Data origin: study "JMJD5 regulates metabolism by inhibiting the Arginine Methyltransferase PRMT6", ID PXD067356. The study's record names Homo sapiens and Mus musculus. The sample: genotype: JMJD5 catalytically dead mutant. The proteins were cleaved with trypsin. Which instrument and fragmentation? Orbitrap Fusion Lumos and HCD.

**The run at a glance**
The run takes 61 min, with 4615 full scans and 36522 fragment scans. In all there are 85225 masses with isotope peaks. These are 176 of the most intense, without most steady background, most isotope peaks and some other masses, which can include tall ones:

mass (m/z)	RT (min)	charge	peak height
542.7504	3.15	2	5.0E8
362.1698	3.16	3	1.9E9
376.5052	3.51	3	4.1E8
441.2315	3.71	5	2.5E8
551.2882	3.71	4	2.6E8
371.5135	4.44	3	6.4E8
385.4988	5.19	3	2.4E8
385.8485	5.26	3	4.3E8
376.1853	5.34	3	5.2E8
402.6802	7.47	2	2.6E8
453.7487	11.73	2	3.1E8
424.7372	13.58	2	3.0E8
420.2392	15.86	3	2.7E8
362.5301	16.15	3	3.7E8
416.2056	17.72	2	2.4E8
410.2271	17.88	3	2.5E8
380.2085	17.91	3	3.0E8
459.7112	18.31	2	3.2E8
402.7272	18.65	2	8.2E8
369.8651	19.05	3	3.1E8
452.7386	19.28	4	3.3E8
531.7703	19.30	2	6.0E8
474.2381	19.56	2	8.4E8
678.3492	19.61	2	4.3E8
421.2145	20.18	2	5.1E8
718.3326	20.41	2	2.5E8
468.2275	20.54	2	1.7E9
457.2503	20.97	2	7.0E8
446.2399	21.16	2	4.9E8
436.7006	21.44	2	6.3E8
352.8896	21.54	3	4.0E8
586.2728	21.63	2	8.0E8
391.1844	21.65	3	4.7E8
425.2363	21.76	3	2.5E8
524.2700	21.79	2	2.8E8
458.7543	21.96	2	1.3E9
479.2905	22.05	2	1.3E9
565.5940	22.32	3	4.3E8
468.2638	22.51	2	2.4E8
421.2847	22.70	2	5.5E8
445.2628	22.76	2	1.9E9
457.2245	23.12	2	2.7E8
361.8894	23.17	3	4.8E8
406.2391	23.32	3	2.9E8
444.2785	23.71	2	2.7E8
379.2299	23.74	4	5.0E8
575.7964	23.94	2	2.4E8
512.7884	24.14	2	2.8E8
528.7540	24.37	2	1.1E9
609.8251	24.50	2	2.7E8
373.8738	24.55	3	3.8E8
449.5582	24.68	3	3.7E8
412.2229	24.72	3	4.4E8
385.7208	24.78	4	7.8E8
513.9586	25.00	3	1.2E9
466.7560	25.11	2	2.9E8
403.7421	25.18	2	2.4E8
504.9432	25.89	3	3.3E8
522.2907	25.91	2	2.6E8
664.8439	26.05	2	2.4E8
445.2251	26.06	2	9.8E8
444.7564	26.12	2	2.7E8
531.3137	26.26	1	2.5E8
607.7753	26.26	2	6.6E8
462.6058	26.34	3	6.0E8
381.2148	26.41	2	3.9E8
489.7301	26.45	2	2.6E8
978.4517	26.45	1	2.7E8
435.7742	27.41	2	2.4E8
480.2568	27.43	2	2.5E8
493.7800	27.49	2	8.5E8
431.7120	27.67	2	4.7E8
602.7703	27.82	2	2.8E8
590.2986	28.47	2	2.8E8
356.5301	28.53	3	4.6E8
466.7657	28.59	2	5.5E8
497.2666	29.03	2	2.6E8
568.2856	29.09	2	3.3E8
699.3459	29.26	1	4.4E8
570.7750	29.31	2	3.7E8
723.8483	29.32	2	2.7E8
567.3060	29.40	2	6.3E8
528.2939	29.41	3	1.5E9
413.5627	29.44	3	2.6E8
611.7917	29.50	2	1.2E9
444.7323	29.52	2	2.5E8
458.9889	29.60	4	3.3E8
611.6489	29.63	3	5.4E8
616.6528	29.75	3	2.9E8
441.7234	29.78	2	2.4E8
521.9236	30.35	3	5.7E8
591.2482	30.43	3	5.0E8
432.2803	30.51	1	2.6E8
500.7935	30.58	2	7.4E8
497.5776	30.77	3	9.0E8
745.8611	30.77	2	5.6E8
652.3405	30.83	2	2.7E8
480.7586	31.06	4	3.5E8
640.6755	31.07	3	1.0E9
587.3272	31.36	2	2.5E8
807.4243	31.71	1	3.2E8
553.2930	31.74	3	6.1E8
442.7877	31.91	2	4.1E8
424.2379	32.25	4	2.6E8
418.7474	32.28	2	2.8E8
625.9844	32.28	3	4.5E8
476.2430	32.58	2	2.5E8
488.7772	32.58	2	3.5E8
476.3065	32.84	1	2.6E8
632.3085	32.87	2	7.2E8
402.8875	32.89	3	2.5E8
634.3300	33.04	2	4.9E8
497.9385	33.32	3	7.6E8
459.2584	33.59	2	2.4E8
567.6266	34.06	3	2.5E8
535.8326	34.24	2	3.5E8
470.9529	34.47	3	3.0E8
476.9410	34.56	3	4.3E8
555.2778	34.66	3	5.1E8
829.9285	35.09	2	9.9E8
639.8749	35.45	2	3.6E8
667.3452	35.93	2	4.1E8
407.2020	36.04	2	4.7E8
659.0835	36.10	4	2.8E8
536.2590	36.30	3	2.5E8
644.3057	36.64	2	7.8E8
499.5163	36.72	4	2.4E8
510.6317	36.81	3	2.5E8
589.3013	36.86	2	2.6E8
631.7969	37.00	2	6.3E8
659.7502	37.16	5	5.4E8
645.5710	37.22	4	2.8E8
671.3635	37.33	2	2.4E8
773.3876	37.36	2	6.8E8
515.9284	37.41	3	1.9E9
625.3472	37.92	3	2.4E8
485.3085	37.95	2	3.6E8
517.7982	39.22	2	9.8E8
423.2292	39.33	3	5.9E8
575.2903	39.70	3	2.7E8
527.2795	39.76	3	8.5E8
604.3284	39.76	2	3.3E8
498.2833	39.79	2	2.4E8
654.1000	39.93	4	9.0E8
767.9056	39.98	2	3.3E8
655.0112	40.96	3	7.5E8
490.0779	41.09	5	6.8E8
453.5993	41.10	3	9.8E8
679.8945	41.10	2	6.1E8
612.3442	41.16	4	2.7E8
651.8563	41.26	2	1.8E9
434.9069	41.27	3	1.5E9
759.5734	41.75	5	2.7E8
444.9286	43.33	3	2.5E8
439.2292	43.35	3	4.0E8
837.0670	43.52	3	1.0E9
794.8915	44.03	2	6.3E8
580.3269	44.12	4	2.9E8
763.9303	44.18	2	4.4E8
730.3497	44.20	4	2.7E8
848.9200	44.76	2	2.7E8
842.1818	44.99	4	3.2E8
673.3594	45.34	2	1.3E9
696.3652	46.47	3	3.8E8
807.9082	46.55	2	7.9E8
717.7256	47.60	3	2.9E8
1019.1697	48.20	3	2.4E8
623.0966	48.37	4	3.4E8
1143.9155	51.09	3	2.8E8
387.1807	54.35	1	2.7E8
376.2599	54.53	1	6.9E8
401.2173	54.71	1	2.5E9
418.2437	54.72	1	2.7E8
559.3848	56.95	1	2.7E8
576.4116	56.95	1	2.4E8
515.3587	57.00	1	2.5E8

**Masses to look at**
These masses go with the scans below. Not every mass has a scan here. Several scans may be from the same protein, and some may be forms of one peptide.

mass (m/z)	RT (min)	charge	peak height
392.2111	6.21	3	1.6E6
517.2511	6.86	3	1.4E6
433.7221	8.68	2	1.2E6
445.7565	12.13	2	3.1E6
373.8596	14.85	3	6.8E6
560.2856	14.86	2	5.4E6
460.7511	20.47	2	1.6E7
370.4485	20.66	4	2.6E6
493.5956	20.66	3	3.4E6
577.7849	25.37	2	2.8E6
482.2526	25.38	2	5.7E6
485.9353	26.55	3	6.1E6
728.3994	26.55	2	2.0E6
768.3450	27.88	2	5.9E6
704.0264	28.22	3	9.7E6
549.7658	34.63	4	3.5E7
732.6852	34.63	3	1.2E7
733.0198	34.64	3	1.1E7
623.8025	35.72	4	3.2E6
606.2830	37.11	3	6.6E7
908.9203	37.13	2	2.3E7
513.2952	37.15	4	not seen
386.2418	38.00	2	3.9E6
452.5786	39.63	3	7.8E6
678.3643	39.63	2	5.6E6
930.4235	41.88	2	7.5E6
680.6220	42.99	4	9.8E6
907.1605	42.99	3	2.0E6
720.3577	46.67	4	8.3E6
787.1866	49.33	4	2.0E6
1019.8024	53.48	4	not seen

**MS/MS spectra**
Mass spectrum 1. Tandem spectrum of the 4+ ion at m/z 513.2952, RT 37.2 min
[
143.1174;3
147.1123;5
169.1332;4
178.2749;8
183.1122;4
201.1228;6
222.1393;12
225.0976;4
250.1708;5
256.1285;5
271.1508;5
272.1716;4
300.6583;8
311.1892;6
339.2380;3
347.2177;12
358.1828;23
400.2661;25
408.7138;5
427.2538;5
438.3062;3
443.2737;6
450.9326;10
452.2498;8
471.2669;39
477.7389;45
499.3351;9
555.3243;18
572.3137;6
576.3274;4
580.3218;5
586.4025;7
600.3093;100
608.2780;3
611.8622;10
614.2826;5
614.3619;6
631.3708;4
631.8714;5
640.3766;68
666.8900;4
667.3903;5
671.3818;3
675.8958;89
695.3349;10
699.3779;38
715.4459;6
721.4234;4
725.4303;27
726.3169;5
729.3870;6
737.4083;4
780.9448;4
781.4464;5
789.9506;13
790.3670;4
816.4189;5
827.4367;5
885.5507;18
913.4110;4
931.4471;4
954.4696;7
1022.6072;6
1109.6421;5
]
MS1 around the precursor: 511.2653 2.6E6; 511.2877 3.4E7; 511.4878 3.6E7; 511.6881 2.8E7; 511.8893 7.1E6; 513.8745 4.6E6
Top candidate: RNSIEVAGLSHGLEGLRLK as its M+1 isotope (prob. 99%)
Protein: Tyrosine-protein phosphatase non-receptor type 21 (PTPN21, Q16825)
Peak annotations:
mz,ion
147.1123,y1 +K
586.4025,y5
715.4459,y6 +E
885.5507,y8 +GL
1022.6072,y9 +H
1109.6421,y10 +S
555.3243,y10^2
611.8622,y11^2 +L
640.3766,y12^2 +G
427.2538,y12^3
675.8958,y13^2 +A
450.9326,y13^3
725.4303,y14^2 +V
789.9506,y15^2 +E
271.1508,b2 +RN
358.1828,b3 +S
471.2669,b4 +I
600.3093,b5 +E
300.6583,b5^2
699.3779,b6 +V
827.4367,b8 +AG
631.3708,y12-18^2
666.8900,y13-18^2
780.9448,y15-18^2
443.2737,a4
572.3137,a5
671.3818,a6
183.1122,internal SI-18
201.1228,internal SI
225.0976,internal SH
631.8714,y12-18^2+i
667.3903,y13-18^2+i
781.4464,y15-18^2+i

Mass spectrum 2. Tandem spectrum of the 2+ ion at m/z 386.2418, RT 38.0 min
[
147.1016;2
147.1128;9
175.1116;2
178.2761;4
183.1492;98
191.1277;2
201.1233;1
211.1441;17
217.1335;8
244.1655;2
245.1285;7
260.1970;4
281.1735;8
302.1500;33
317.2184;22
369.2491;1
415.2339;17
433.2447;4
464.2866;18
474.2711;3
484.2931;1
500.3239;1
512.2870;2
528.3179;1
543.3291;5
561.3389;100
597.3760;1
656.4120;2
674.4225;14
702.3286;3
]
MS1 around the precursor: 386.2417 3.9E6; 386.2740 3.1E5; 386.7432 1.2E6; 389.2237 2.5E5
Top candidate: PLPFGLK (prob. 99%)
Protein: Tyrosine-protein phosphatase non-receptor type 21 (PTPN21, Q16825)
Peak annotations:
mz,ion
147.1128,y1 +K
260.1970,y2 +L
317.2184,y3 +G
464.2866,y4 +F
561.3389,y5 +P
281.1735,y5^2
674.4225,y6 +L
211.1441,b2 +PL
512.2870,b5 +PFG
183.1492,a2
484.2931,a5
217.1335,internal PF-28
245.1285,internal PF
302.1500,internal PFG
415.2339,internal LPFG

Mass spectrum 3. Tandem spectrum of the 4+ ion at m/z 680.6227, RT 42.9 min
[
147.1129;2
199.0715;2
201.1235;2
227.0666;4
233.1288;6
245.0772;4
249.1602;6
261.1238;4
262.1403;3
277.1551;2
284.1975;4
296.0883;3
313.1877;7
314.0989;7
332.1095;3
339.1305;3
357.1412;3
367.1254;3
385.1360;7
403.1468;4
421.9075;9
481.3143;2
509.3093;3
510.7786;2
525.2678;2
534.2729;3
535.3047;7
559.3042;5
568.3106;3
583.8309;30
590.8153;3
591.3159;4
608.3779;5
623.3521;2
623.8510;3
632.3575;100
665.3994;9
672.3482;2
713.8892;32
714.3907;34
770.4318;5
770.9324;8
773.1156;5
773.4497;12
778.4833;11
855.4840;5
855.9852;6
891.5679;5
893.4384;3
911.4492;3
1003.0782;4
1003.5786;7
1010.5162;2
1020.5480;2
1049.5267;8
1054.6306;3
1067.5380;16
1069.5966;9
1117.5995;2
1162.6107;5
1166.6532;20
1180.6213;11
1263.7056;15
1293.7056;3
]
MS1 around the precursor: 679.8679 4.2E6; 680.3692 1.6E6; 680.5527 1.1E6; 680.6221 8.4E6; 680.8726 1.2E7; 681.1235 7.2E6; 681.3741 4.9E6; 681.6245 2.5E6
Top candidate: EDSAPSKPVVGIIYPPPEVRNIVDK (prob. 99%)
Protein: Splicing factor 3A subunit 1 (SF3A1, Q15459)
Peak annotations:
mz,ion
147.1129,y1 +K
262.1403,y2 +D
1069.5966,y9
535.3047,y9^2
1166.6532,y10 +P
583.8309,y10^2
1263.7056,y11 +P
632.3575,y11^2
421.9075,y11^3
713.8892,y12^2 +Y
770.4318,y13^2 +I
855.4840,y15^2 +GI
1003.0782,y18^2 +PVV
773.1156,y21^3 +PSK
245.0772,b2 +ED
332.1095,b3 +S
403.1468,b4 +A
911.4492,b9
1010.5162,b10 +V
1067.5380,b11 +G
534.2729,b11^2
1180.6213,b12 +I
590.8153,b12^2
1293.7056,b13 +I
623.3521,y11-18^2
227.0666,b2-18
314.0989,b3-18
385.1360,b4-18
893.4384,b9-18
1049.5267,b11-18
525.2678,b11-18^2
1162.6107,b12-18
233.1288,internal YP-28
249.1602,internal IY-28
261.1238,internal YP
277.1551,internal IY
284.1975,internal GII
313.1877,internal PSK
509.3093,internal PSKPV
608.3779,internal PSKPVV
591.3159,b12^2+i
623.8510,y11-18^2+i
714.3907,y12^2+i
770.9324,y13^2+i
773.4497,y21^3+i
855.9852,y15^2+i
1003.5786,y18^2+i

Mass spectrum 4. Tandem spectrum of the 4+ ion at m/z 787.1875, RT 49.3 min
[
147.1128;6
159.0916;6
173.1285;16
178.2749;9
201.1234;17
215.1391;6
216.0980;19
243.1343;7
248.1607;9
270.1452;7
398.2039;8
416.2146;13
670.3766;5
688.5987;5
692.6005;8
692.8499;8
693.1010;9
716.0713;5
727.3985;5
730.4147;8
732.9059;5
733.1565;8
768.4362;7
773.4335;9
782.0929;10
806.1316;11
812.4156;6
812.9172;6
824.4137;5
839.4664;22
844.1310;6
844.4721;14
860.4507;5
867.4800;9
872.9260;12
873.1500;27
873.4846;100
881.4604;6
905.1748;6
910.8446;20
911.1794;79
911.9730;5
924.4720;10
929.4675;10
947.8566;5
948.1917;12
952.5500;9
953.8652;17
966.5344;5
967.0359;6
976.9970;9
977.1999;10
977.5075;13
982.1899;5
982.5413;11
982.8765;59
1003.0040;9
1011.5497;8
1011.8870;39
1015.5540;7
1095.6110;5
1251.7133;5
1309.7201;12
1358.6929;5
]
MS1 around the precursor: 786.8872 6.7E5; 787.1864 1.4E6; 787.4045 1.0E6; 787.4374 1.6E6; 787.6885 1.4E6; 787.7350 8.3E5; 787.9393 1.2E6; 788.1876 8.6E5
Top candidate: LSSQISDLLTRPTPALNSGGGKLPFTFVTK (prob. 90%)
Protein: Protein lin-54 homolog (LIN54, Q6MZP7)
Peak annotations:
mz,ion
147.1128,y1 +K
248.1607,y2 +T
839.4664,y7
952.5500,y8 +L
1251.7133,y12
867.4800,y17^2
966.5344,y19^2 +PT
730.4147,y21^3 +TR
873.1500,y25^3
910.8446,y26^3 +I
982.5413,y28^3 +SQ
1011.5497,y29^3 +S
201.1234,b2 +LS
416.2146,b4 +SQ
270.1452,b3-18
398.2039,b4-18
173.1285,a2
967.0359,y19^2+i

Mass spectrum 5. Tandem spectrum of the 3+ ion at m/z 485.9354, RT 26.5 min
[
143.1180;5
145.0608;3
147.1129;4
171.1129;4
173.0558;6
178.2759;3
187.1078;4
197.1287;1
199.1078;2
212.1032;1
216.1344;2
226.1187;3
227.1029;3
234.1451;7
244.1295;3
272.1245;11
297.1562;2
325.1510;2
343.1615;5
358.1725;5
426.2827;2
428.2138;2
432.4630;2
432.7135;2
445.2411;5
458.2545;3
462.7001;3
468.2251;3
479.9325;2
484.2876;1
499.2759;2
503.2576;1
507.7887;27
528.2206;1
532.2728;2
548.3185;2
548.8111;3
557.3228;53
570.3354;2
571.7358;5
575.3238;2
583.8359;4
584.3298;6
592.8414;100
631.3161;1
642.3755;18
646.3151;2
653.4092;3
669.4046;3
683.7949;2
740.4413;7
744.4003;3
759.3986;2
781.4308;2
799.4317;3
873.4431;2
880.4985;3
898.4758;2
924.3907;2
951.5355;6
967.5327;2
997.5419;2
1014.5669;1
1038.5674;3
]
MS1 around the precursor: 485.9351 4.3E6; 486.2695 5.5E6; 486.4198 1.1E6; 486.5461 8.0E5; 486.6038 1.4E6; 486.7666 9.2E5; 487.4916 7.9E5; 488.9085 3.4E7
Top candidate: GDVAVVRINSPNSK (prob. 99%)
Protein: Trifunctional enzyme subunit alpha, mitochondrial (HADHA, P40939)
Peak annotations:
mz,ion
147.1129,y1 +K
234.1451,y2 +S
445.2411,y4 +PN
532.2728,y5 +S
646.3151,y6 +N
759.3986,y7 +I
458.2545,y8^2 +R
1014.5669,y9 +V
507.7887,y9^2
557.3228,y10^2 +V
592.8414,y11^2 +A
642.3755,y12^2 +V
173.0558,b2 +GD
272.1245,b3 +V
343.1615,b4 +A
216.1344,y2-18
428.2138,y4-17
898.4758,y8-17
997.5419,y9-17
499.2759,y9-17^2
548.3185,y10-18^2
548.8111,y10-17^2
583.8359,y11-18^2
584.3298,y11-17^2
325.1510,b4-18
145.0608,a2
244.1295,a3
479.9325,prec-18^3
143.1180,internal VA-28
171.1129,internal VA
212.1032,internal PN
426.2827,internal AVVR

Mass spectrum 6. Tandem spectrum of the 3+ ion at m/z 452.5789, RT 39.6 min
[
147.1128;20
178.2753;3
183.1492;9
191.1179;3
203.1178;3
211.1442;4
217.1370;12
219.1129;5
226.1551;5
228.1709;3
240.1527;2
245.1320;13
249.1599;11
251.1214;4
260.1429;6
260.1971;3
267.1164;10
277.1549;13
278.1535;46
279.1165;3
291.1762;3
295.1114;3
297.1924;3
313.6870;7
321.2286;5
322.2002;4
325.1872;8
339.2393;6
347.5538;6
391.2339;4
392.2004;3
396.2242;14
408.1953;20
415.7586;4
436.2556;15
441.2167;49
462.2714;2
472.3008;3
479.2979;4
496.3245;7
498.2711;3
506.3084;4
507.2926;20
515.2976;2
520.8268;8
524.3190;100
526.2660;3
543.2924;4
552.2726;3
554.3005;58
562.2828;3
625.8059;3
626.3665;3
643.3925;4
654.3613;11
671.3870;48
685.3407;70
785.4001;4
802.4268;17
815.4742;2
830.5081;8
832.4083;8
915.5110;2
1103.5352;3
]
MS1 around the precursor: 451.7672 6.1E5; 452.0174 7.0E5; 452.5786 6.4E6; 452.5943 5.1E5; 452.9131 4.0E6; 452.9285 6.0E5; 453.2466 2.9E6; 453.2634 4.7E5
Top candidate: KPLNAFMLYMK (prob. 99%)
Protein: Transcription factor 7-like 2 (TCF7L2, Q9NQB0) (or a close relative)
Peak annotations:
mz,ion
147.1128,y1 +K
278.1535,y2 +M
441.2167,y3 +Y
554.3005,y4 +L
685.3407,y5 +M
832.4083,y6 +F
226.1551,b2 +KP
339.2393,b3 +L
524.3190,b5 +NA
671.3870,b6 +F
802.4268,b7 +M
915.5110,b8 +L
260.1429,y2-18
408.1953,y6-17^2
321.2286,b3-18
436.2556,b4-17
506.3084,b5-18
507.2926,b5-17
654.3613,b6-17
785.4001,b7-17
496.3245,a5
643.3925,a6
183.1492,internal PL-28
191.1179,internal AF-28
211.1442,internal PL
217.1370,internal ML-28
219.1129,internal AF
245.1320,internal ML
249.1599,internal LY-28
251.1214,internal FM-28
267.1164,internal YM-28
277.1549,internal LY
279.1165,internal FM
295.1114,internal YM
325.1872,internal PLN
392.2004,internal FML
396.2242,internal PLNA
543.2924,internal PLNAF

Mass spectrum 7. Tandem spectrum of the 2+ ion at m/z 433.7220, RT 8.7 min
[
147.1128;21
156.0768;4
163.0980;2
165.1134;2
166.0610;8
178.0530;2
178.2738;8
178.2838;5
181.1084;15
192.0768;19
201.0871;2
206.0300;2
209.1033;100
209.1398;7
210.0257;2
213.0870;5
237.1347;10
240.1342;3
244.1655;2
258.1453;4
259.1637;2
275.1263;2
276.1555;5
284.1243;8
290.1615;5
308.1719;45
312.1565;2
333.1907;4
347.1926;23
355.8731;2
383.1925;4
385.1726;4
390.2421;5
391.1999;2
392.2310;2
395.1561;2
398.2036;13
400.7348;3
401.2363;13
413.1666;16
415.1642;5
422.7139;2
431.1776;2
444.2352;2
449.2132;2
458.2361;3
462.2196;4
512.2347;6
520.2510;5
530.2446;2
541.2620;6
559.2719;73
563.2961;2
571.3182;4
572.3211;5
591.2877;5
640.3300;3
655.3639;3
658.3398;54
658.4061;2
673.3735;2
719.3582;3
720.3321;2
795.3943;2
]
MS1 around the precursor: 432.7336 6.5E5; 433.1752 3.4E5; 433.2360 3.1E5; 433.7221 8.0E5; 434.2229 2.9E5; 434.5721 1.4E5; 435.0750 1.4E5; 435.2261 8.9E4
Top candidate: AHVPDAEK (prob. 99%)
Protein: Tyrosine-protein phosphatase non-receptor type 21 (PTPN21, Q16825)
Peak annotations:
mz,ion
147.1128,y1 +K
276.1555,y2 +E
347.1926,y3 +A
462.2196,y4 +D
559.2719,y5 +P
658.3398,y6 +V
795.3943,y7 +H
398.2036,y7^2
209.1033,b2 +AH
308.1719,b3 +V
520.2510,b5 +PD
591.2877,b6 +A
720.3321,b7 +E
258.1453,y2-18
541.2620,y5-18
640.3300,y6-18
290.1615,b3-18
181.1084,a2
563.2961,a6
201.0871,internal AE
209.1398,internal HV-28
213.0870,internal PD
237.1347,internal HV
284.1243,internal PDA
312.1565,internal VPD
383.1925,internal VPDA
413.1666,internal PDAE
449.2132,internal HVPD

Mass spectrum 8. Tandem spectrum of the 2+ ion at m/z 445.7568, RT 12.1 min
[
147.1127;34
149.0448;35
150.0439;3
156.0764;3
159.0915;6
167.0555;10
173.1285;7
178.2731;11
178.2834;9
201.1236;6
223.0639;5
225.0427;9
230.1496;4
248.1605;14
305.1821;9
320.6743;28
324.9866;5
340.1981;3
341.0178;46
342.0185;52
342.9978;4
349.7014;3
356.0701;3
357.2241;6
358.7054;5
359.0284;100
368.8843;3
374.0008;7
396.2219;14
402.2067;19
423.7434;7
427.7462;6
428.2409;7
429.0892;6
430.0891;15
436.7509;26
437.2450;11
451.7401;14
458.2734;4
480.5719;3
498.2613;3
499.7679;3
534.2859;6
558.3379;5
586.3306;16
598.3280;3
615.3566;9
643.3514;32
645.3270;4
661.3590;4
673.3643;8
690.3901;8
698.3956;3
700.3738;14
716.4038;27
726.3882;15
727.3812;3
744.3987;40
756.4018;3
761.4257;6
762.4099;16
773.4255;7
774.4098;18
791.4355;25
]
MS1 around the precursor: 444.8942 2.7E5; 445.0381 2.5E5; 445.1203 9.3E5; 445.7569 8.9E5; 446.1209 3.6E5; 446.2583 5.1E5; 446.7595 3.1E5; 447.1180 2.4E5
Top candidate: RSIQTGTK (prob. 45%)
Protein: LON peptidase N-terminal domain and RING finger protein 1 (LONRF1, Q17RB8), if the peptide is right
Peak annotations:
mz,ion
147.1127,y1 +K
248.1605,y2 +T
305.1821,y3 +G
534.2859,y5 +QT
357.2241,b3 +RSI
586.3306,b5 +QT
643.3514,b6 +G
744.3987,b7 +T
230.1496,y2-18
340.1981,b3-17
726.3882,b7-18
558.3379,a5
615.3566,a6
716.4038,a7
436.7509,prec-18^2
437.2450,prec-17^2

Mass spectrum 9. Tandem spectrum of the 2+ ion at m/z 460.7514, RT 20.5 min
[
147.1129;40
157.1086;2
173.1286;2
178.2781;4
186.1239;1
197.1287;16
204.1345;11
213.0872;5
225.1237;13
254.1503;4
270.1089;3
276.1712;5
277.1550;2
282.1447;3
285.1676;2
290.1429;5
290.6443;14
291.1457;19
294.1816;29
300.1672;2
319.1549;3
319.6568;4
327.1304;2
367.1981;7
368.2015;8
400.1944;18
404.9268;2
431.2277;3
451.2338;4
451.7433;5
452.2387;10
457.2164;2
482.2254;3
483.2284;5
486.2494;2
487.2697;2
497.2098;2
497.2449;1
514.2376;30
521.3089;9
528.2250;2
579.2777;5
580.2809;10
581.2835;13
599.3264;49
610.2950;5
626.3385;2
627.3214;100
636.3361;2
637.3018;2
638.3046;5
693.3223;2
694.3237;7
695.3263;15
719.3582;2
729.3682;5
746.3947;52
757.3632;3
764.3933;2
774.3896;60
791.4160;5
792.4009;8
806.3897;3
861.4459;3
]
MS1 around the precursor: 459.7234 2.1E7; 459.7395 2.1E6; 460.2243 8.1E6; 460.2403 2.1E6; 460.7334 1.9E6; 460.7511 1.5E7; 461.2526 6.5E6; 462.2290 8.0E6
Top candidate: RQDGGLFK (prob. 99%)
Protein: Transcription factor 7-like 2 (TCF7L2, Q9NQB0)
Peak annotations:
mz,ion
147.1129,y1 +K
294.1816,y2 +F
521.3089,y5 +GGL
636.3361,y6 +D
764.3933,y7 +Q
285.1676,b2 +RQ
400.1944,b3 +D
457.2164,b4 +G
514.2376,b5 +G
627.3214,b6 +L
774.3896,b7 +F
276.1712,y2-18
277.1550,y2-17
497.2098,b5-17
610.2950,b6-17
757.3632,b7-17
599.3264,a6
746.3947,a7
451.7433,prec-18^2
452.2387,prec-17^2

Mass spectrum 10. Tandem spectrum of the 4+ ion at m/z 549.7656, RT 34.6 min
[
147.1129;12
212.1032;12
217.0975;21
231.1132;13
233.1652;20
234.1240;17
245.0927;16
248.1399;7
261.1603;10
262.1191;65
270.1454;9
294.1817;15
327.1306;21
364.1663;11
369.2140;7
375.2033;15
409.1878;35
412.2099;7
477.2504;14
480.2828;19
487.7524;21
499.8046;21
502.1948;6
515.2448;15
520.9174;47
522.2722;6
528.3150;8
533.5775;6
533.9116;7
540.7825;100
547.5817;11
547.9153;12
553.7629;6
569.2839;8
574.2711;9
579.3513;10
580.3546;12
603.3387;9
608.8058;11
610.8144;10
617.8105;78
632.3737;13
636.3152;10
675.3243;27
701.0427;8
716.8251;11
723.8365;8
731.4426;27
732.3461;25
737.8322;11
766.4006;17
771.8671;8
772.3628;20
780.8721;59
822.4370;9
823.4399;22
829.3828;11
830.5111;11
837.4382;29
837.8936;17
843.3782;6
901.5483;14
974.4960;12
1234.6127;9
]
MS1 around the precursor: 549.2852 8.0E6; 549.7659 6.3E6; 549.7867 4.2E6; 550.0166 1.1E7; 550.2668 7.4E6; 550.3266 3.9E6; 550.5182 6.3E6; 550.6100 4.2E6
Top candidate: FNFLNPNDPYHAYYRHK (prob. 99%)
Protein: Splicing factor 3A subunit 1 (SF3A1, Q15459)
Peak annotations:
mz,ion
147.1129,y1 +K
603.3387,y4 +YRH
766.4006,y5 +Y
837.4382,y6 +A
974.4960,y7 +H
487.7524,y7^2
569.2839,y8^2 +Y
1234.6127,y9 +P
617.8105,y9^2
412.2099,y9^3
675.3243,y10^2 +D
732.3461,y11^2 +N
780.8721,y12^2 +P
520.9174,y12^3
837.8936,y13^2 +N
262.1191,b2 +FN
409.1878,b3 +F
522.2722,b4 +L
636.3152,b5 +N
723.8365,y11-17^2
771.8671,y12-18^2
772.3628,y12-17^2
245.0927,b2-17
234.1240,a2
212.1032,internal NP
233.1652,internal FL-28
261.1603,internal FL
327.1306,internal PND
375.2033,internal NFL

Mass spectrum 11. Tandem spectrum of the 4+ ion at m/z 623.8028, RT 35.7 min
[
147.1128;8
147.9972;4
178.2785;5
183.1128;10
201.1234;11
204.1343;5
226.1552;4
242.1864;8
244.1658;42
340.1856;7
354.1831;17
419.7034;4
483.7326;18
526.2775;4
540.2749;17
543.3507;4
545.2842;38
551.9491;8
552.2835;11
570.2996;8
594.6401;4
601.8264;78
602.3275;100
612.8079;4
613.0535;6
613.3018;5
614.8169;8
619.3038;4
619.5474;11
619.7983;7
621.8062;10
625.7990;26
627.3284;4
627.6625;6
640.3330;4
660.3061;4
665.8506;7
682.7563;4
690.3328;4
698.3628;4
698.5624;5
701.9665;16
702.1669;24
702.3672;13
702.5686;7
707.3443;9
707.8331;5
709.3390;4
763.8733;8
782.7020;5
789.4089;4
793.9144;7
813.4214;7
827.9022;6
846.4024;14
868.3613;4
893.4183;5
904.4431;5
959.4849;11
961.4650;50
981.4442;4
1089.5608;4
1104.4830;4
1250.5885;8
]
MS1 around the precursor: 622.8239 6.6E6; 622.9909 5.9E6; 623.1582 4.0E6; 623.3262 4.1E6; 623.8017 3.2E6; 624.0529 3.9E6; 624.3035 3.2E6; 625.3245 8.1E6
Top candidate: unassigned

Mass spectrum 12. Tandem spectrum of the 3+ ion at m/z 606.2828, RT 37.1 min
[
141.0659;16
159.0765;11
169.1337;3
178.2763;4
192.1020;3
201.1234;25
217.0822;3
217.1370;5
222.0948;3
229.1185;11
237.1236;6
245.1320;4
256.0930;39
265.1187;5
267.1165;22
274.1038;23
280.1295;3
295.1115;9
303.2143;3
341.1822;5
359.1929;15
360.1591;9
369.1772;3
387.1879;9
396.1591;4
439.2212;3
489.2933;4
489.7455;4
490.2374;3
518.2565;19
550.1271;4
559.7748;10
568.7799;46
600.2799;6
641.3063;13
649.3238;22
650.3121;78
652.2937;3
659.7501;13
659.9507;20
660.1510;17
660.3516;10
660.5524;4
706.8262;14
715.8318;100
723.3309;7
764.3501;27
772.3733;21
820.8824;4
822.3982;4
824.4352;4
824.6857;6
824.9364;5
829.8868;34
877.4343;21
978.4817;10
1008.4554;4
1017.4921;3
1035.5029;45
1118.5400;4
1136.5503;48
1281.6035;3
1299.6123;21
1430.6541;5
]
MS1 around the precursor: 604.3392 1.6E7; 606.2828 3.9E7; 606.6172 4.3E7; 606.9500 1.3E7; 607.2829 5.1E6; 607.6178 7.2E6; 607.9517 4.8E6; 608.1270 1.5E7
Top candidate: GTDIMYTGTLDC[Carbamidomethyl]WRK (prob. 99%)
Protein: ADP/ATP translocase 2 (SLC25A5, P05141)
Peak annotations:
mz,ion
303.2143,y2 +RK
489.2933,y3 +W
649.3238,y4 +C[Carbamidomethyl]
764.3501,y5 +D
877.4343,y6 +L
439.2212,y6^2
978.4817,y7 +T
489.7455,y7^2
1035.5029,y8 +G
518.2565,y8^2
1136.5503,y9 +T
568.7799,y9^2
1299.6123,y10 +Y
650.3121,y10^2
1430.6541,y11 +M
715.8318,y11^2
772.3733,y12^2 +I
829.8868,y13^2 +D
159.0765,b2 +GT
274.1038,b3 +D
387.1879,b4 +I
1017.4921,y8-18
1118.5400,y9-18
559.7748,y9-18^2
1281.6035,y10-18
641.3063,y10-18^2
706.8262,y11-18^2
820.8824,y13-18^2
141.0659,b2-18
256.0930,b3-18
369.1772,b4-18
359.1929,a4
600.2799,prec-18^3
201.1234,internal DI-28
217.0822,internal TD
217.1370,internal IM-28
229.1185,internal DI
237.1236,internal YT-28
245.1320,internal IM
265.1187,internal YT
267.1165,internal MY-28
295.1115,internal MY
360.1591,internal DIM
396.1591,internal MYT

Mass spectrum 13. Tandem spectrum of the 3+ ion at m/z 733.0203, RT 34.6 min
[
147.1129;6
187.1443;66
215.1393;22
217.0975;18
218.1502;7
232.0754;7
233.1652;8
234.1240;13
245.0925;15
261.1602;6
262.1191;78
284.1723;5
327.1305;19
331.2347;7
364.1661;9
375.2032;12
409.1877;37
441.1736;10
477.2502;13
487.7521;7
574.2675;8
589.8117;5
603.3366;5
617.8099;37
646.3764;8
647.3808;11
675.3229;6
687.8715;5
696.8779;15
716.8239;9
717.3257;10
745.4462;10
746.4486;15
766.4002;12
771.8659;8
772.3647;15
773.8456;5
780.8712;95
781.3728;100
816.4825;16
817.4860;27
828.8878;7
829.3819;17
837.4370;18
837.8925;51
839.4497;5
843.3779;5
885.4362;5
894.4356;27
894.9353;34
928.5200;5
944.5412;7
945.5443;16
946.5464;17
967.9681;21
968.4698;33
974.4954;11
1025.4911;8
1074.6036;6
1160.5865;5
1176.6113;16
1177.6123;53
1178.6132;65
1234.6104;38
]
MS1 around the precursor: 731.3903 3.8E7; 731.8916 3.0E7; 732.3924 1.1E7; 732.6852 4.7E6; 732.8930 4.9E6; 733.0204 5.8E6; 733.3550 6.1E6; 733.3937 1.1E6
Top candidate: FNFLNPNDPYHAYYRHK as its M+1 isotope (prob. 99%)
Protein: Splicing factor 3A subunit 1 (SF3A1, Q15459)
Peak annotations:
mz,ion
147.1129,y1 +K
284.1723,y2 +H
603.3366,y4 +YR
766.4002,y5 +Y
837.4370,y6 +A
974.4954,y7 +H
487.7521,y7^2
1234.6104,y9 +PY
617.8099,y9^2
675.3229,y10^2 +D
780.8712,y12^2 +PN
837.8925,y13^2 +N
894.4356,y14^2 +L
967.9681,y15^2 +F
262.1191,b2 +FN
409.1877,b3 +F
771.8659,y12-18^2
772.3647,y12-17^2
828.8878,y13-18^2
829.3819,y13-17^2
885.4362,y14-18^2
245.0925,b2-17
234.1240,a2
233.1652,internal FL-28
261.1602,internal FL
327.1305,internal PND
375.2032,internal NFL
441.1736,internal NPND
781.3728,y12^2+i
894.9353,y14^2+i
968.4698,y15^2+i

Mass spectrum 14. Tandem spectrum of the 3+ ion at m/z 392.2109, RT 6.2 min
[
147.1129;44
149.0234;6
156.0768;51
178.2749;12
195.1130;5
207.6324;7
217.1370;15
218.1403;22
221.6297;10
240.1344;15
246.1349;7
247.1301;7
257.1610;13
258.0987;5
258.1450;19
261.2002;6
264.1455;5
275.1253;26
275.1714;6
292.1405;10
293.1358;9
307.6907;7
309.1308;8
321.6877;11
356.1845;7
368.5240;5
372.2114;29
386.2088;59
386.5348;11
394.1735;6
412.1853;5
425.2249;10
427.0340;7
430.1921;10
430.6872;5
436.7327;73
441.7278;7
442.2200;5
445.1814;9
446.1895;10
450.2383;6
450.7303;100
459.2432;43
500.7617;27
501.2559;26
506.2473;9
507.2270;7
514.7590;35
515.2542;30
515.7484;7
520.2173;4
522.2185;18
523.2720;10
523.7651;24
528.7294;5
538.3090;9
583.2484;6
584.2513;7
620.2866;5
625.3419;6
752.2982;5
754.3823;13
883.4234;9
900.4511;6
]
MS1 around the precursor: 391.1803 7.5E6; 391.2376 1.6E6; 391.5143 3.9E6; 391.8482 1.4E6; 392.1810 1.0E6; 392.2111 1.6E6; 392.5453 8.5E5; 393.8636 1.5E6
Top candidate: RRELSEEQK (prob. 99%)
Protein: Centrin-3 (CETN3, O15182)
Peak annotations:
mz,ion
147.1129,y1 +K
275.1714,y2 +Q
620.2866,y5 +SEE
221.6297,b3^2 +RRE
321.6877,b5^2 +LS
386.2088,b6^2 +E
900.4511,b7 +E
450.7303,b7^2
514.7590,b8^2 +Q
257.1610,y2-18
258.1450,y2-17
500.7617,y8-18^2
425.2249,b3-17
538.3090,b4-17
625.3419,b5-17
754.3823,b6-17
883.4234,b7-17
441.7278,b7-18^2
442.2200,b7-17^2
506.2473,b8-17^2
386.5348,prec-17^3

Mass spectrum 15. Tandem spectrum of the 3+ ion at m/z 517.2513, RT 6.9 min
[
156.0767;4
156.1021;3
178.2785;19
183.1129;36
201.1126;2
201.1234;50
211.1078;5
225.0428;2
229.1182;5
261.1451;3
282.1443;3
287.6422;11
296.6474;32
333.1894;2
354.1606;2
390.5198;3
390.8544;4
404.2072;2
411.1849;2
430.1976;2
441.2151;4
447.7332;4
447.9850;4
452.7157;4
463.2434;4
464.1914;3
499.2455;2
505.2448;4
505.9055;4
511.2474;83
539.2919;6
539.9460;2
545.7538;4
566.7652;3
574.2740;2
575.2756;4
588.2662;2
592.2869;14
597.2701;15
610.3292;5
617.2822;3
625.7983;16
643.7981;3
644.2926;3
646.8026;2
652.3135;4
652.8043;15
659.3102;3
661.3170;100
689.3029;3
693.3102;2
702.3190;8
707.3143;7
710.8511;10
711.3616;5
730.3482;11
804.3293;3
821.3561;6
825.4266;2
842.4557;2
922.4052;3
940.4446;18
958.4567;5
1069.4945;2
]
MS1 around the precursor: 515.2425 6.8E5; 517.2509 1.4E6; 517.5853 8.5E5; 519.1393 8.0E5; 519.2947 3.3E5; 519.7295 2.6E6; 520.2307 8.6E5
Top candidate: EVATRATNDERC[Carbamidomethyl]K (prob. 99%)
Protein: Tyrosine-protein phosphatase non-receptor type 21 (PTPN21, Q16825)
Peak annotations:
mz,ion
463.2434,y3 +RC[Carbamidomethyl]K
592.2869,y4 +E
296.6474,y4^2
707.3143,y5 +D
354.1606,y5^2
821.3561,y6 +N
411.1849,y6^2
922.4052,y7 +T
575.2756,y9^2 +RA
625.7983,y10^2 +T
661.3170,y11^2 +A
441.2151,y11^3
710.8511,y12^2 +V
229.1182,b2 +EV
958.4567,b9
702.3190,b12^2 +ERC[Carbamidomethyl]
574.2740,y4-18
287.6422,y4-18^2
689.3029,y5-18
804.3293,y6-17
566.7652,y9-17^2
617.2822,y10-17^2
652.3135,y11-18^2
652.8043,y11-17^2
211.1078,b2-18
282.1443,b3-18
539.2919,b5-18
610.3292,b6-18
825.4266,b8-18
940.4446,b9-18
1069.4945,b10-18
693.3102,b12-18^2
201.1234,a2
511.2474,prec-18^3

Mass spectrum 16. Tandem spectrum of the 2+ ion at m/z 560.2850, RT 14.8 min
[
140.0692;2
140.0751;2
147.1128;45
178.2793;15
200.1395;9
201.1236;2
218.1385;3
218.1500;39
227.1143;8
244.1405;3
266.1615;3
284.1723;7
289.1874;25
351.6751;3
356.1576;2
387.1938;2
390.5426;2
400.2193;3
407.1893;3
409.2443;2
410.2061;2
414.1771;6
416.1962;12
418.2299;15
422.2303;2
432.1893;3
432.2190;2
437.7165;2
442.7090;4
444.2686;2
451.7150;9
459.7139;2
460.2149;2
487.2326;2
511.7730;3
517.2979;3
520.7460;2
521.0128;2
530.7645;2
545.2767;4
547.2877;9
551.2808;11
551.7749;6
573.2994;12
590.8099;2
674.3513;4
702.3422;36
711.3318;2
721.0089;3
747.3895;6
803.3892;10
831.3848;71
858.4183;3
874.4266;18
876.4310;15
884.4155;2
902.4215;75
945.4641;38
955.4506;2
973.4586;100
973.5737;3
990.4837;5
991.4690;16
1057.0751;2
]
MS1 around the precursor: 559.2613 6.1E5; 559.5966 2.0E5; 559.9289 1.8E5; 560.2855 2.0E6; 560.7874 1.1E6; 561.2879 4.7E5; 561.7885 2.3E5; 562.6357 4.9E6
Top candidate: SRESLEEAAK (prob. 99%)
Protein: Transcription factor 7-like 2 (TCF7L2, Q9NQB0)
Peak annotations:
mz,ion
147.1128,y1 +K
218.1500,y2 +A
289.1874,y3 +A
418.2299,y4 +E
747.3895,y7 +SLE
876.4310,y8 +E
244.1405,b2 +SR
460.2149,b4 +ES
573.2994,b5 +L
702.3422,b6 +E
351.6751,b6^2
831.3848,b7 +E
416.1962,b7^2
902.4215,b8 +A
451.7150,b8^2
973.4586,b9 +A
487.2326,b9^2
200.1395,y2-18
201.1236,y2-17
400.2193,y4-18
858.4183,y8-18
227.1143,b2-17
356.1576,b3-17
407.1893,b7-18^2
884.4155,b8-18
442.7090,b8-18^2
955.4506,b9-18
432.2190,a4
674.3513,a6
803.3892,a7
874.4266,a8
945.4641,a9
551.2808,prec-18^2
551.7749,prec-17^2

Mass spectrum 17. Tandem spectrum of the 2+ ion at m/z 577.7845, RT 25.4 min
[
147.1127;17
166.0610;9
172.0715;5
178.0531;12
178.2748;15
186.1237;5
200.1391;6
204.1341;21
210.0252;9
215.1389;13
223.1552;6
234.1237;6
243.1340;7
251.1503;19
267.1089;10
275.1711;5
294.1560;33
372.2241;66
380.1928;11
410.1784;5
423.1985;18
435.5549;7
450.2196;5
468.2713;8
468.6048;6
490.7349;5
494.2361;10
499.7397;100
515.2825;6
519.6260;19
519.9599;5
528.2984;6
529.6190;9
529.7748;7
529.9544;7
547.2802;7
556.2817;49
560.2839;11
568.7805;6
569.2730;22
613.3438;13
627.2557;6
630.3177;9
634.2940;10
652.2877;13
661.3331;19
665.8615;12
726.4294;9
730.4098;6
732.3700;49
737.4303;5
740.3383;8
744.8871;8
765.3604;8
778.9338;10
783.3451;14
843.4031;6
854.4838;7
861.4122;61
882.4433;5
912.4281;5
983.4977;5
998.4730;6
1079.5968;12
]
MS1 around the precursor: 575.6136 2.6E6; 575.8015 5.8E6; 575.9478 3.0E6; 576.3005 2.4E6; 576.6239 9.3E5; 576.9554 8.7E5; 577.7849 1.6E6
Top candidate: [Carbamyl]-IHEATGMPAGK (prob. 90%)
Protein: Splicing factor 3A subunit 1 (SF3A1, Q15459)
Peak annotations:
mz,ion
147.1127,y1 +K
204.1341,y2 +G
275.1711,y3 +A
372.2241,y4 +P
560.2839,y6 +GM
661.3331,y7 +T
732.3700,y8 +A
861.4122,y9 +E
998.4730,y10 +H
499.7397,y10^2
294.1560,b2 +[Carbamyl]-IH
423.1985,b3 +E
494.2361,b4 +A
783.3451,b7 +TGM
186.1237,y2-18
843.4031,y9-18
490.7349,y10-18^2
634.2940,b6-18
568.7805,prec-18^2
569.2730,prec-17^2
267.1089,internal HE

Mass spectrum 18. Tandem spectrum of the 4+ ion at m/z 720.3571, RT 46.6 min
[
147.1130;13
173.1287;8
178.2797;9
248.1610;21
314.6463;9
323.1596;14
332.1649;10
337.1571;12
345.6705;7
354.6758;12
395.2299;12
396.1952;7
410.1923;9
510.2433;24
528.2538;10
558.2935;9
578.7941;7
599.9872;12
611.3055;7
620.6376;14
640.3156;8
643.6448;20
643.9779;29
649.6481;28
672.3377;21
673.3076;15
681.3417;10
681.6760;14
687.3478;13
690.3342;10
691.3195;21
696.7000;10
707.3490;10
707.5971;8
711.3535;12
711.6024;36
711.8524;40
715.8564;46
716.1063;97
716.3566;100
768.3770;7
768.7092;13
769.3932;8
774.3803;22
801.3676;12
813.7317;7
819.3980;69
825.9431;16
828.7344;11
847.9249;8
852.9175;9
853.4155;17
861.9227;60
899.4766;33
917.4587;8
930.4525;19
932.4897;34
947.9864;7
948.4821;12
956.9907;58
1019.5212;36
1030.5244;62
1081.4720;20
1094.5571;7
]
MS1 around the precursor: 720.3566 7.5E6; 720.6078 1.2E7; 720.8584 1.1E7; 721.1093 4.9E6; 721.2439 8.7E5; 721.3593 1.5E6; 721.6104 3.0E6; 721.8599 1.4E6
Top candidate: EQRNYQFDFLRPQHSLFNYFTK (prob. 99%)
Protein: Splicing factor 3A subunit 1 (SF3A1, Q15459)
Peak annotations:
mz,ion
147.1130,y1 +K
248.1610,y2 +T
395.2299,y3 +F
558.2935,y4 +Y
672.3377,y5 +N
819.3980,y6 +F
932.4897,y7 +L
1019.5212,y8 +S
578.7941,y9^2 +H
769.3932,y12^2 +RPQ
825.9431,y13^2 +L
899.4766,y14^2 +F
599.9872,y14^3
956.9907,y15^2 +D
1094.5571,y17^2 +QF
528.2538,b4
691.3195,b5 +Y
410.1923,b6^2 +Q
1081.4720,b8 +FD
861.9227,b13^2
930.4525,b14^2 +H
620.6376,b14^3
649.6481,b15^3 +S
687.3478,b16^3 +L
774.3803,b18^3 +FN
828.7344,b19^3 +Y
947.9864,y15-18^2
948.4821,y15-17^2
396.1952,b3-18
510.2433,b4-18
673.3076,b5-18
337.1571,b5-18^2
801.3676,b6-18
852.9175,b13-18^2
853.4155,b13-17^2
715.8564,prec-18^4
716.1063,prec-17^4
716.3566,prec-17^4+i

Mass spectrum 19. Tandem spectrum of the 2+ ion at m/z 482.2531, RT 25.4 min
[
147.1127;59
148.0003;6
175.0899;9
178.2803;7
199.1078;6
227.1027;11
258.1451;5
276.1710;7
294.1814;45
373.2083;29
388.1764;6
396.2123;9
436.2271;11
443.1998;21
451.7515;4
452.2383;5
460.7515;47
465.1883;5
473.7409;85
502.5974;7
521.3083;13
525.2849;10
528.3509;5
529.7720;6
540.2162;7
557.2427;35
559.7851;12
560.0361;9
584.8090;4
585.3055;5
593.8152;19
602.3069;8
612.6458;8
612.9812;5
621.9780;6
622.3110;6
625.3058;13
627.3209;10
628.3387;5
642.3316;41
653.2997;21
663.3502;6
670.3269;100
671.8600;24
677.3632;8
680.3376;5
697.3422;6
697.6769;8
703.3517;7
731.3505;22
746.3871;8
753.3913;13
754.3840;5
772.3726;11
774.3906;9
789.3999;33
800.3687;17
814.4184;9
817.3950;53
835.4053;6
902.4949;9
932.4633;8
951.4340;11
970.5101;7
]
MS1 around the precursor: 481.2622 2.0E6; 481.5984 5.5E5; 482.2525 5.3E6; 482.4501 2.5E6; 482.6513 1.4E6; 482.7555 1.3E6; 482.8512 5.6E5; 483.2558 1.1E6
Against scan 9, this peptide measures about 43.00 Da heavier. Shared peaks include scan 9's y1, y2 and y5. Shifted by that mass: that scan's b3 to 443.1998, b5 to 557.2427, b6 to 670.3269, b7 to 817.3950.
Top candidate: [Carbamyl]-RQDGGLFK (prob. 85%)
Protein: Transcription factor 7-like 2 (TCF7L2, Q9NQB0)
Peak annotations:
mz,ion
147.1127,y1 +K
294.1814,y2 +F
521.3083,y5 +GGL
443.1998,b3 +[Carbamyl]-RQD
557.2427,b5 +GG
670.3269,b6 +L
817.3950,b7 +F
276.1710,y2-18
746.3871,y7-18
540.2162,b5-17
653.2997,b6-17
800.3687,b7-17
642.3316,a6
789.3999,a7
473.7409,prec-17^2

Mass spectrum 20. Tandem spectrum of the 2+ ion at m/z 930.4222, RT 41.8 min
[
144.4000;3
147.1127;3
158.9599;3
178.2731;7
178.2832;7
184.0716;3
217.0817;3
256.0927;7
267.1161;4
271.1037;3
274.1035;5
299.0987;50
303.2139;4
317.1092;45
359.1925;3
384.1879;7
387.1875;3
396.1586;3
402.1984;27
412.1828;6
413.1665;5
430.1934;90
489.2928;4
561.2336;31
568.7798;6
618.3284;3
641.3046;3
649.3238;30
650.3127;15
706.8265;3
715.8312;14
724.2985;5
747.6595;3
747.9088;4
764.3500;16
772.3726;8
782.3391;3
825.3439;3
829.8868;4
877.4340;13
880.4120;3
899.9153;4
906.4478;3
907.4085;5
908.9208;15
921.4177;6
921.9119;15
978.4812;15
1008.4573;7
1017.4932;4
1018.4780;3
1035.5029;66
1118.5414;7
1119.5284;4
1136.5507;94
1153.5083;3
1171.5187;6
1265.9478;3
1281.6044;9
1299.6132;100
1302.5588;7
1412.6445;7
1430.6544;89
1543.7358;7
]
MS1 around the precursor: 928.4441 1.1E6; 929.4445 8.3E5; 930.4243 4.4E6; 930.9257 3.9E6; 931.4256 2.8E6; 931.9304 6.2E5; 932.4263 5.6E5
Against scan 12, the neutral mass is about 43.00 Da heavier. Shared peaks include scan 12's y9, y9^2, y10, y10^2, y11, y11^2, y12^2 and y13^2. Moved by the same mass: scan 12's b3 to 317.1092, b4 to 430.1934.
Top candidate: [Carbamyl]-GTDIMYTGTLDC[Carbamidomethyl]WRK (prob. 90%)
Protein: ADP/ATP translocase 2 (SLC25A5, P05141)
Peak annotations:
mz,ion
147.1127,y1 +K
303.2139,y2 +R
489.2928,y3 +W
649.3238,y4 +C[Carbamidomethyl]
764.3500,y5 +D
877.4340,y6 +L
978.4812,y7 +T
1035.5029,y8 +G
1136.5507,y9 +T
568.7798,y9^2
1299.6132,y10 +Y
650.3127,y10^2
1430.6544,y11 +M
715.8312,y11^2
1543.7358,y12 +I
772.3726,y12^2
829.8868,y13^2 +D
880.4120,y14^2 +T
317.1092,b3 +[Carbamyl]-GTD
430.1934,b4 +I
561.2336,b5 +M
724.2985,b6 +Y
825.3439,b7 +T
1017.4932,y8-18
1018.4780,y8-17
1118.5414,y9-18
1119.5284,y9-17
1281.6044,y10-18
641.3046,y10-18^2
1412.6445,y11-18
706.8265,y11-18^2
184.0716,b2-18
299.0987,b3-18
412.1828,b4-18
402.1984,a4
921.4177,prec-18^2
921.9119,prec-17^2
217.0817,internal TD
387.1875,internal GTLD
396.1586,internal MYT

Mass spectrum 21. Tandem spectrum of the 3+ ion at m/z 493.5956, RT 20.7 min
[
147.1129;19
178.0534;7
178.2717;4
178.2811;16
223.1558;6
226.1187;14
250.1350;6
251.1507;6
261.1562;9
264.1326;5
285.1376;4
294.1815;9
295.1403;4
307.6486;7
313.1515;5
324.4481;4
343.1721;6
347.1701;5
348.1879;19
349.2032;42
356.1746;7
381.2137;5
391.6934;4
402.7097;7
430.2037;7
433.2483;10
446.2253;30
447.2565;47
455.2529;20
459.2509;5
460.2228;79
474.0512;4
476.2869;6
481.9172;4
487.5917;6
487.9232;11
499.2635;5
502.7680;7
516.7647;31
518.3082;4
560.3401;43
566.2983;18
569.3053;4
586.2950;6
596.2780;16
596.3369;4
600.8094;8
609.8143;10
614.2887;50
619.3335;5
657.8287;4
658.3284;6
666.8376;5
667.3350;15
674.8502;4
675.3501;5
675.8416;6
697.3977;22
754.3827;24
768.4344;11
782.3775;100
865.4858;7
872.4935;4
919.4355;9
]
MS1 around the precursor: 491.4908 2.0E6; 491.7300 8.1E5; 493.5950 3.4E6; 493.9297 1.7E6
Top candidate: DARSPSPAHIVSNK (prob. 99%)
Protein: Transcription factor 7-like 2 (TCF7L2, Q9NQB0)
Peak annotations:
mz,ion
147.1129,y1 +K
261.1562,y2 +N
348.1879,y3 +S
447.2565,y4 +V
560.3401,y5 +I
697.3977,y6 +H
349.2032,y6^2
768.4344,y7 +A
865.4858,y8 +P
433.2483,y8^2
455.2529,y13^3
343.1721,b3 +DAR
430.2037,b4 +S
264.1326,b5^2 +P
614.2887,b6 +S
307.6486,b6^2
356.1746,b7^2 +P
782.3775,b8 +A
391.6934,b8^2
919.4355,b9 +H
460.2228,b9^2
516.7647,b10^2 +I
566.2983,b11^2 +V
609.8143,b12^2 +S
666.8376,b13^2 +N
596.2780,b6-18
347.1701,b7-18^2
600.8094,b12-18^2
657.8287,b13-18^2
658.3284,b13-17^2
586.2950,a6
754.3827,a8
487.5917,prec-18^3
487.9232,prec-17^3
223.1558,internal HI-28
251.1507,internal HI
518.3082,internal PAHIV

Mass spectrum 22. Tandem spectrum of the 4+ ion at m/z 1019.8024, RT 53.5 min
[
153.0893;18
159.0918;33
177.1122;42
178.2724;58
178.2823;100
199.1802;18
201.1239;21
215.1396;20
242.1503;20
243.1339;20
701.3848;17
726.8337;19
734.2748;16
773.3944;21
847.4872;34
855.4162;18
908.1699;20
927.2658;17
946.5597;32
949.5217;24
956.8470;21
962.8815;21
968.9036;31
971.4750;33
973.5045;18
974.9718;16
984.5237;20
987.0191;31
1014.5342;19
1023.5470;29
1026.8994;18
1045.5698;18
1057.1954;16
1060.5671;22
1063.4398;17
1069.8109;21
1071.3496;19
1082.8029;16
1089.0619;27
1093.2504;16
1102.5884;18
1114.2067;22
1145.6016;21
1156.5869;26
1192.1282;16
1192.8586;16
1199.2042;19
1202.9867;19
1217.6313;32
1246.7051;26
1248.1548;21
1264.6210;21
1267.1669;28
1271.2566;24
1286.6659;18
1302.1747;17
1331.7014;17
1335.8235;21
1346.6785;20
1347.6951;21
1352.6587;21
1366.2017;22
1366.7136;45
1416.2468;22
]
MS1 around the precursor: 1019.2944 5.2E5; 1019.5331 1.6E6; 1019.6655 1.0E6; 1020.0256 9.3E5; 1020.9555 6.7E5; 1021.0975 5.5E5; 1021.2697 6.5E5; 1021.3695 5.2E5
Top candidate: no peptide assigned

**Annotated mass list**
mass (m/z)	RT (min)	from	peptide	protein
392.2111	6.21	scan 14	RRELSEEQK	CETN3
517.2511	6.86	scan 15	EVATRATNDERC[Carbamidomethyl]K	PTPN21
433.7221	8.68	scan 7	AHVPDAEK	PTPN21
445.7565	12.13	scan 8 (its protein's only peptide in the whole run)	RSIQTGTK (only a guess)	LONRF1, if the peptide is right (rests on one peptide)
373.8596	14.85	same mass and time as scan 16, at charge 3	SRESLEEAAK	TCF7L2
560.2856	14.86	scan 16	SRESLEEAAK	TCF7L2
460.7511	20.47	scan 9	RQDGGLFK	TCF7L2
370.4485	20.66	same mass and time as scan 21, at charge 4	DARSPSPAHIVSNK	TCF7L2
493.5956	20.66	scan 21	DARSPSPAHIVSNK	TCF7L2
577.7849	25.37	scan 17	[Carbamyl]-IHEATGMPAGK	SF3A1
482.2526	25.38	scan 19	[Carbamyl]-RQDGGLFK	TCF7L2
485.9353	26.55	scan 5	GDVAVVRINSPNSK	HADHA
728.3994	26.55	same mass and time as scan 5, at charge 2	GDVAVVRINSPNSK	HADHA
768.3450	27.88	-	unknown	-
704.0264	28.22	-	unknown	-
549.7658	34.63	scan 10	FNFLNPNDPYHAYYRHK	SF3A1
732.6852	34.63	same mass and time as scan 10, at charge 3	FNFLNPNDPYHAYYRHK	SF3A1
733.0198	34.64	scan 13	FNFLNPNDPYHAYYRHK as its M+1 isotope	SF3A1
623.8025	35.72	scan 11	unknown	-
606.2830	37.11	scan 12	GTDIMYTGTLDC[Carbamidomethyl]WRK	SLC25A5
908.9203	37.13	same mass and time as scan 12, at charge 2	GTDIMYTGTLDC[Carbamidomethyl]WRK	SLC25A5
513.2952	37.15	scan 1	RNSIEVAGLSHGLEGLRLK as its M+1 isotope	PTPN21
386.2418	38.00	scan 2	PLPFGLK	PTPN21
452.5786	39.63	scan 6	KPLNAFMLYMK	TCF7L2 (or a close relative)
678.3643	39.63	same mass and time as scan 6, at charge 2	KPLNAFMLYMK	TCF7L2 (or a close relative)
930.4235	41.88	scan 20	[Carbamyl]-GTDIMYTGTLDC[Carbamidomethyl]WRK	SLC25A5
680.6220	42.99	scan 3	EDSAPSKPVVGIIYPPPEVRNIVDK	SF3A1
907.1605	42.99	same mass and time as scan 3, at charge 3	EDSAPSKPVVGIIYPPPEVRNIVDK	SF3A1
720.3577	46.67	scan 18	EQRNYQFDFLRPQHSLFNYFTK	SF3A1
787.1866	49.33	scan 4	LSSQISDLLTRPTPALNSGGGKLPFTFVTK	LIN54
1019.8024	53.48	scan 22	unknown	-

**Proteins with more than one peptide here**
- Scans 1, 2, 7 and 15: 4 peptides of Tyrosine-protein phosphatase non-receptor type 21 (PTPN21, Q16825). These scans cover residues 2-8, 635-653, 762-769 and 873-885 of its 1174 residues.
- Scans 3, 10, 13, 17 and 18: 4 peptides of Splicing factor 3A subunit 1 (SF3A1, Q15459). These scans cover residues 31-55, 81-97, 189-210 and 744-754 of its 793 residues.
- Scans 6, 9, 16, 19 and 21: 4 peptides of Transcription factor 7-like 2 (TCF7L2, Q9NQB0). These scans cover residues 79-96, 174-187 and 352-362 of its 619 residues. 1 of the peptides could also come from a close relative.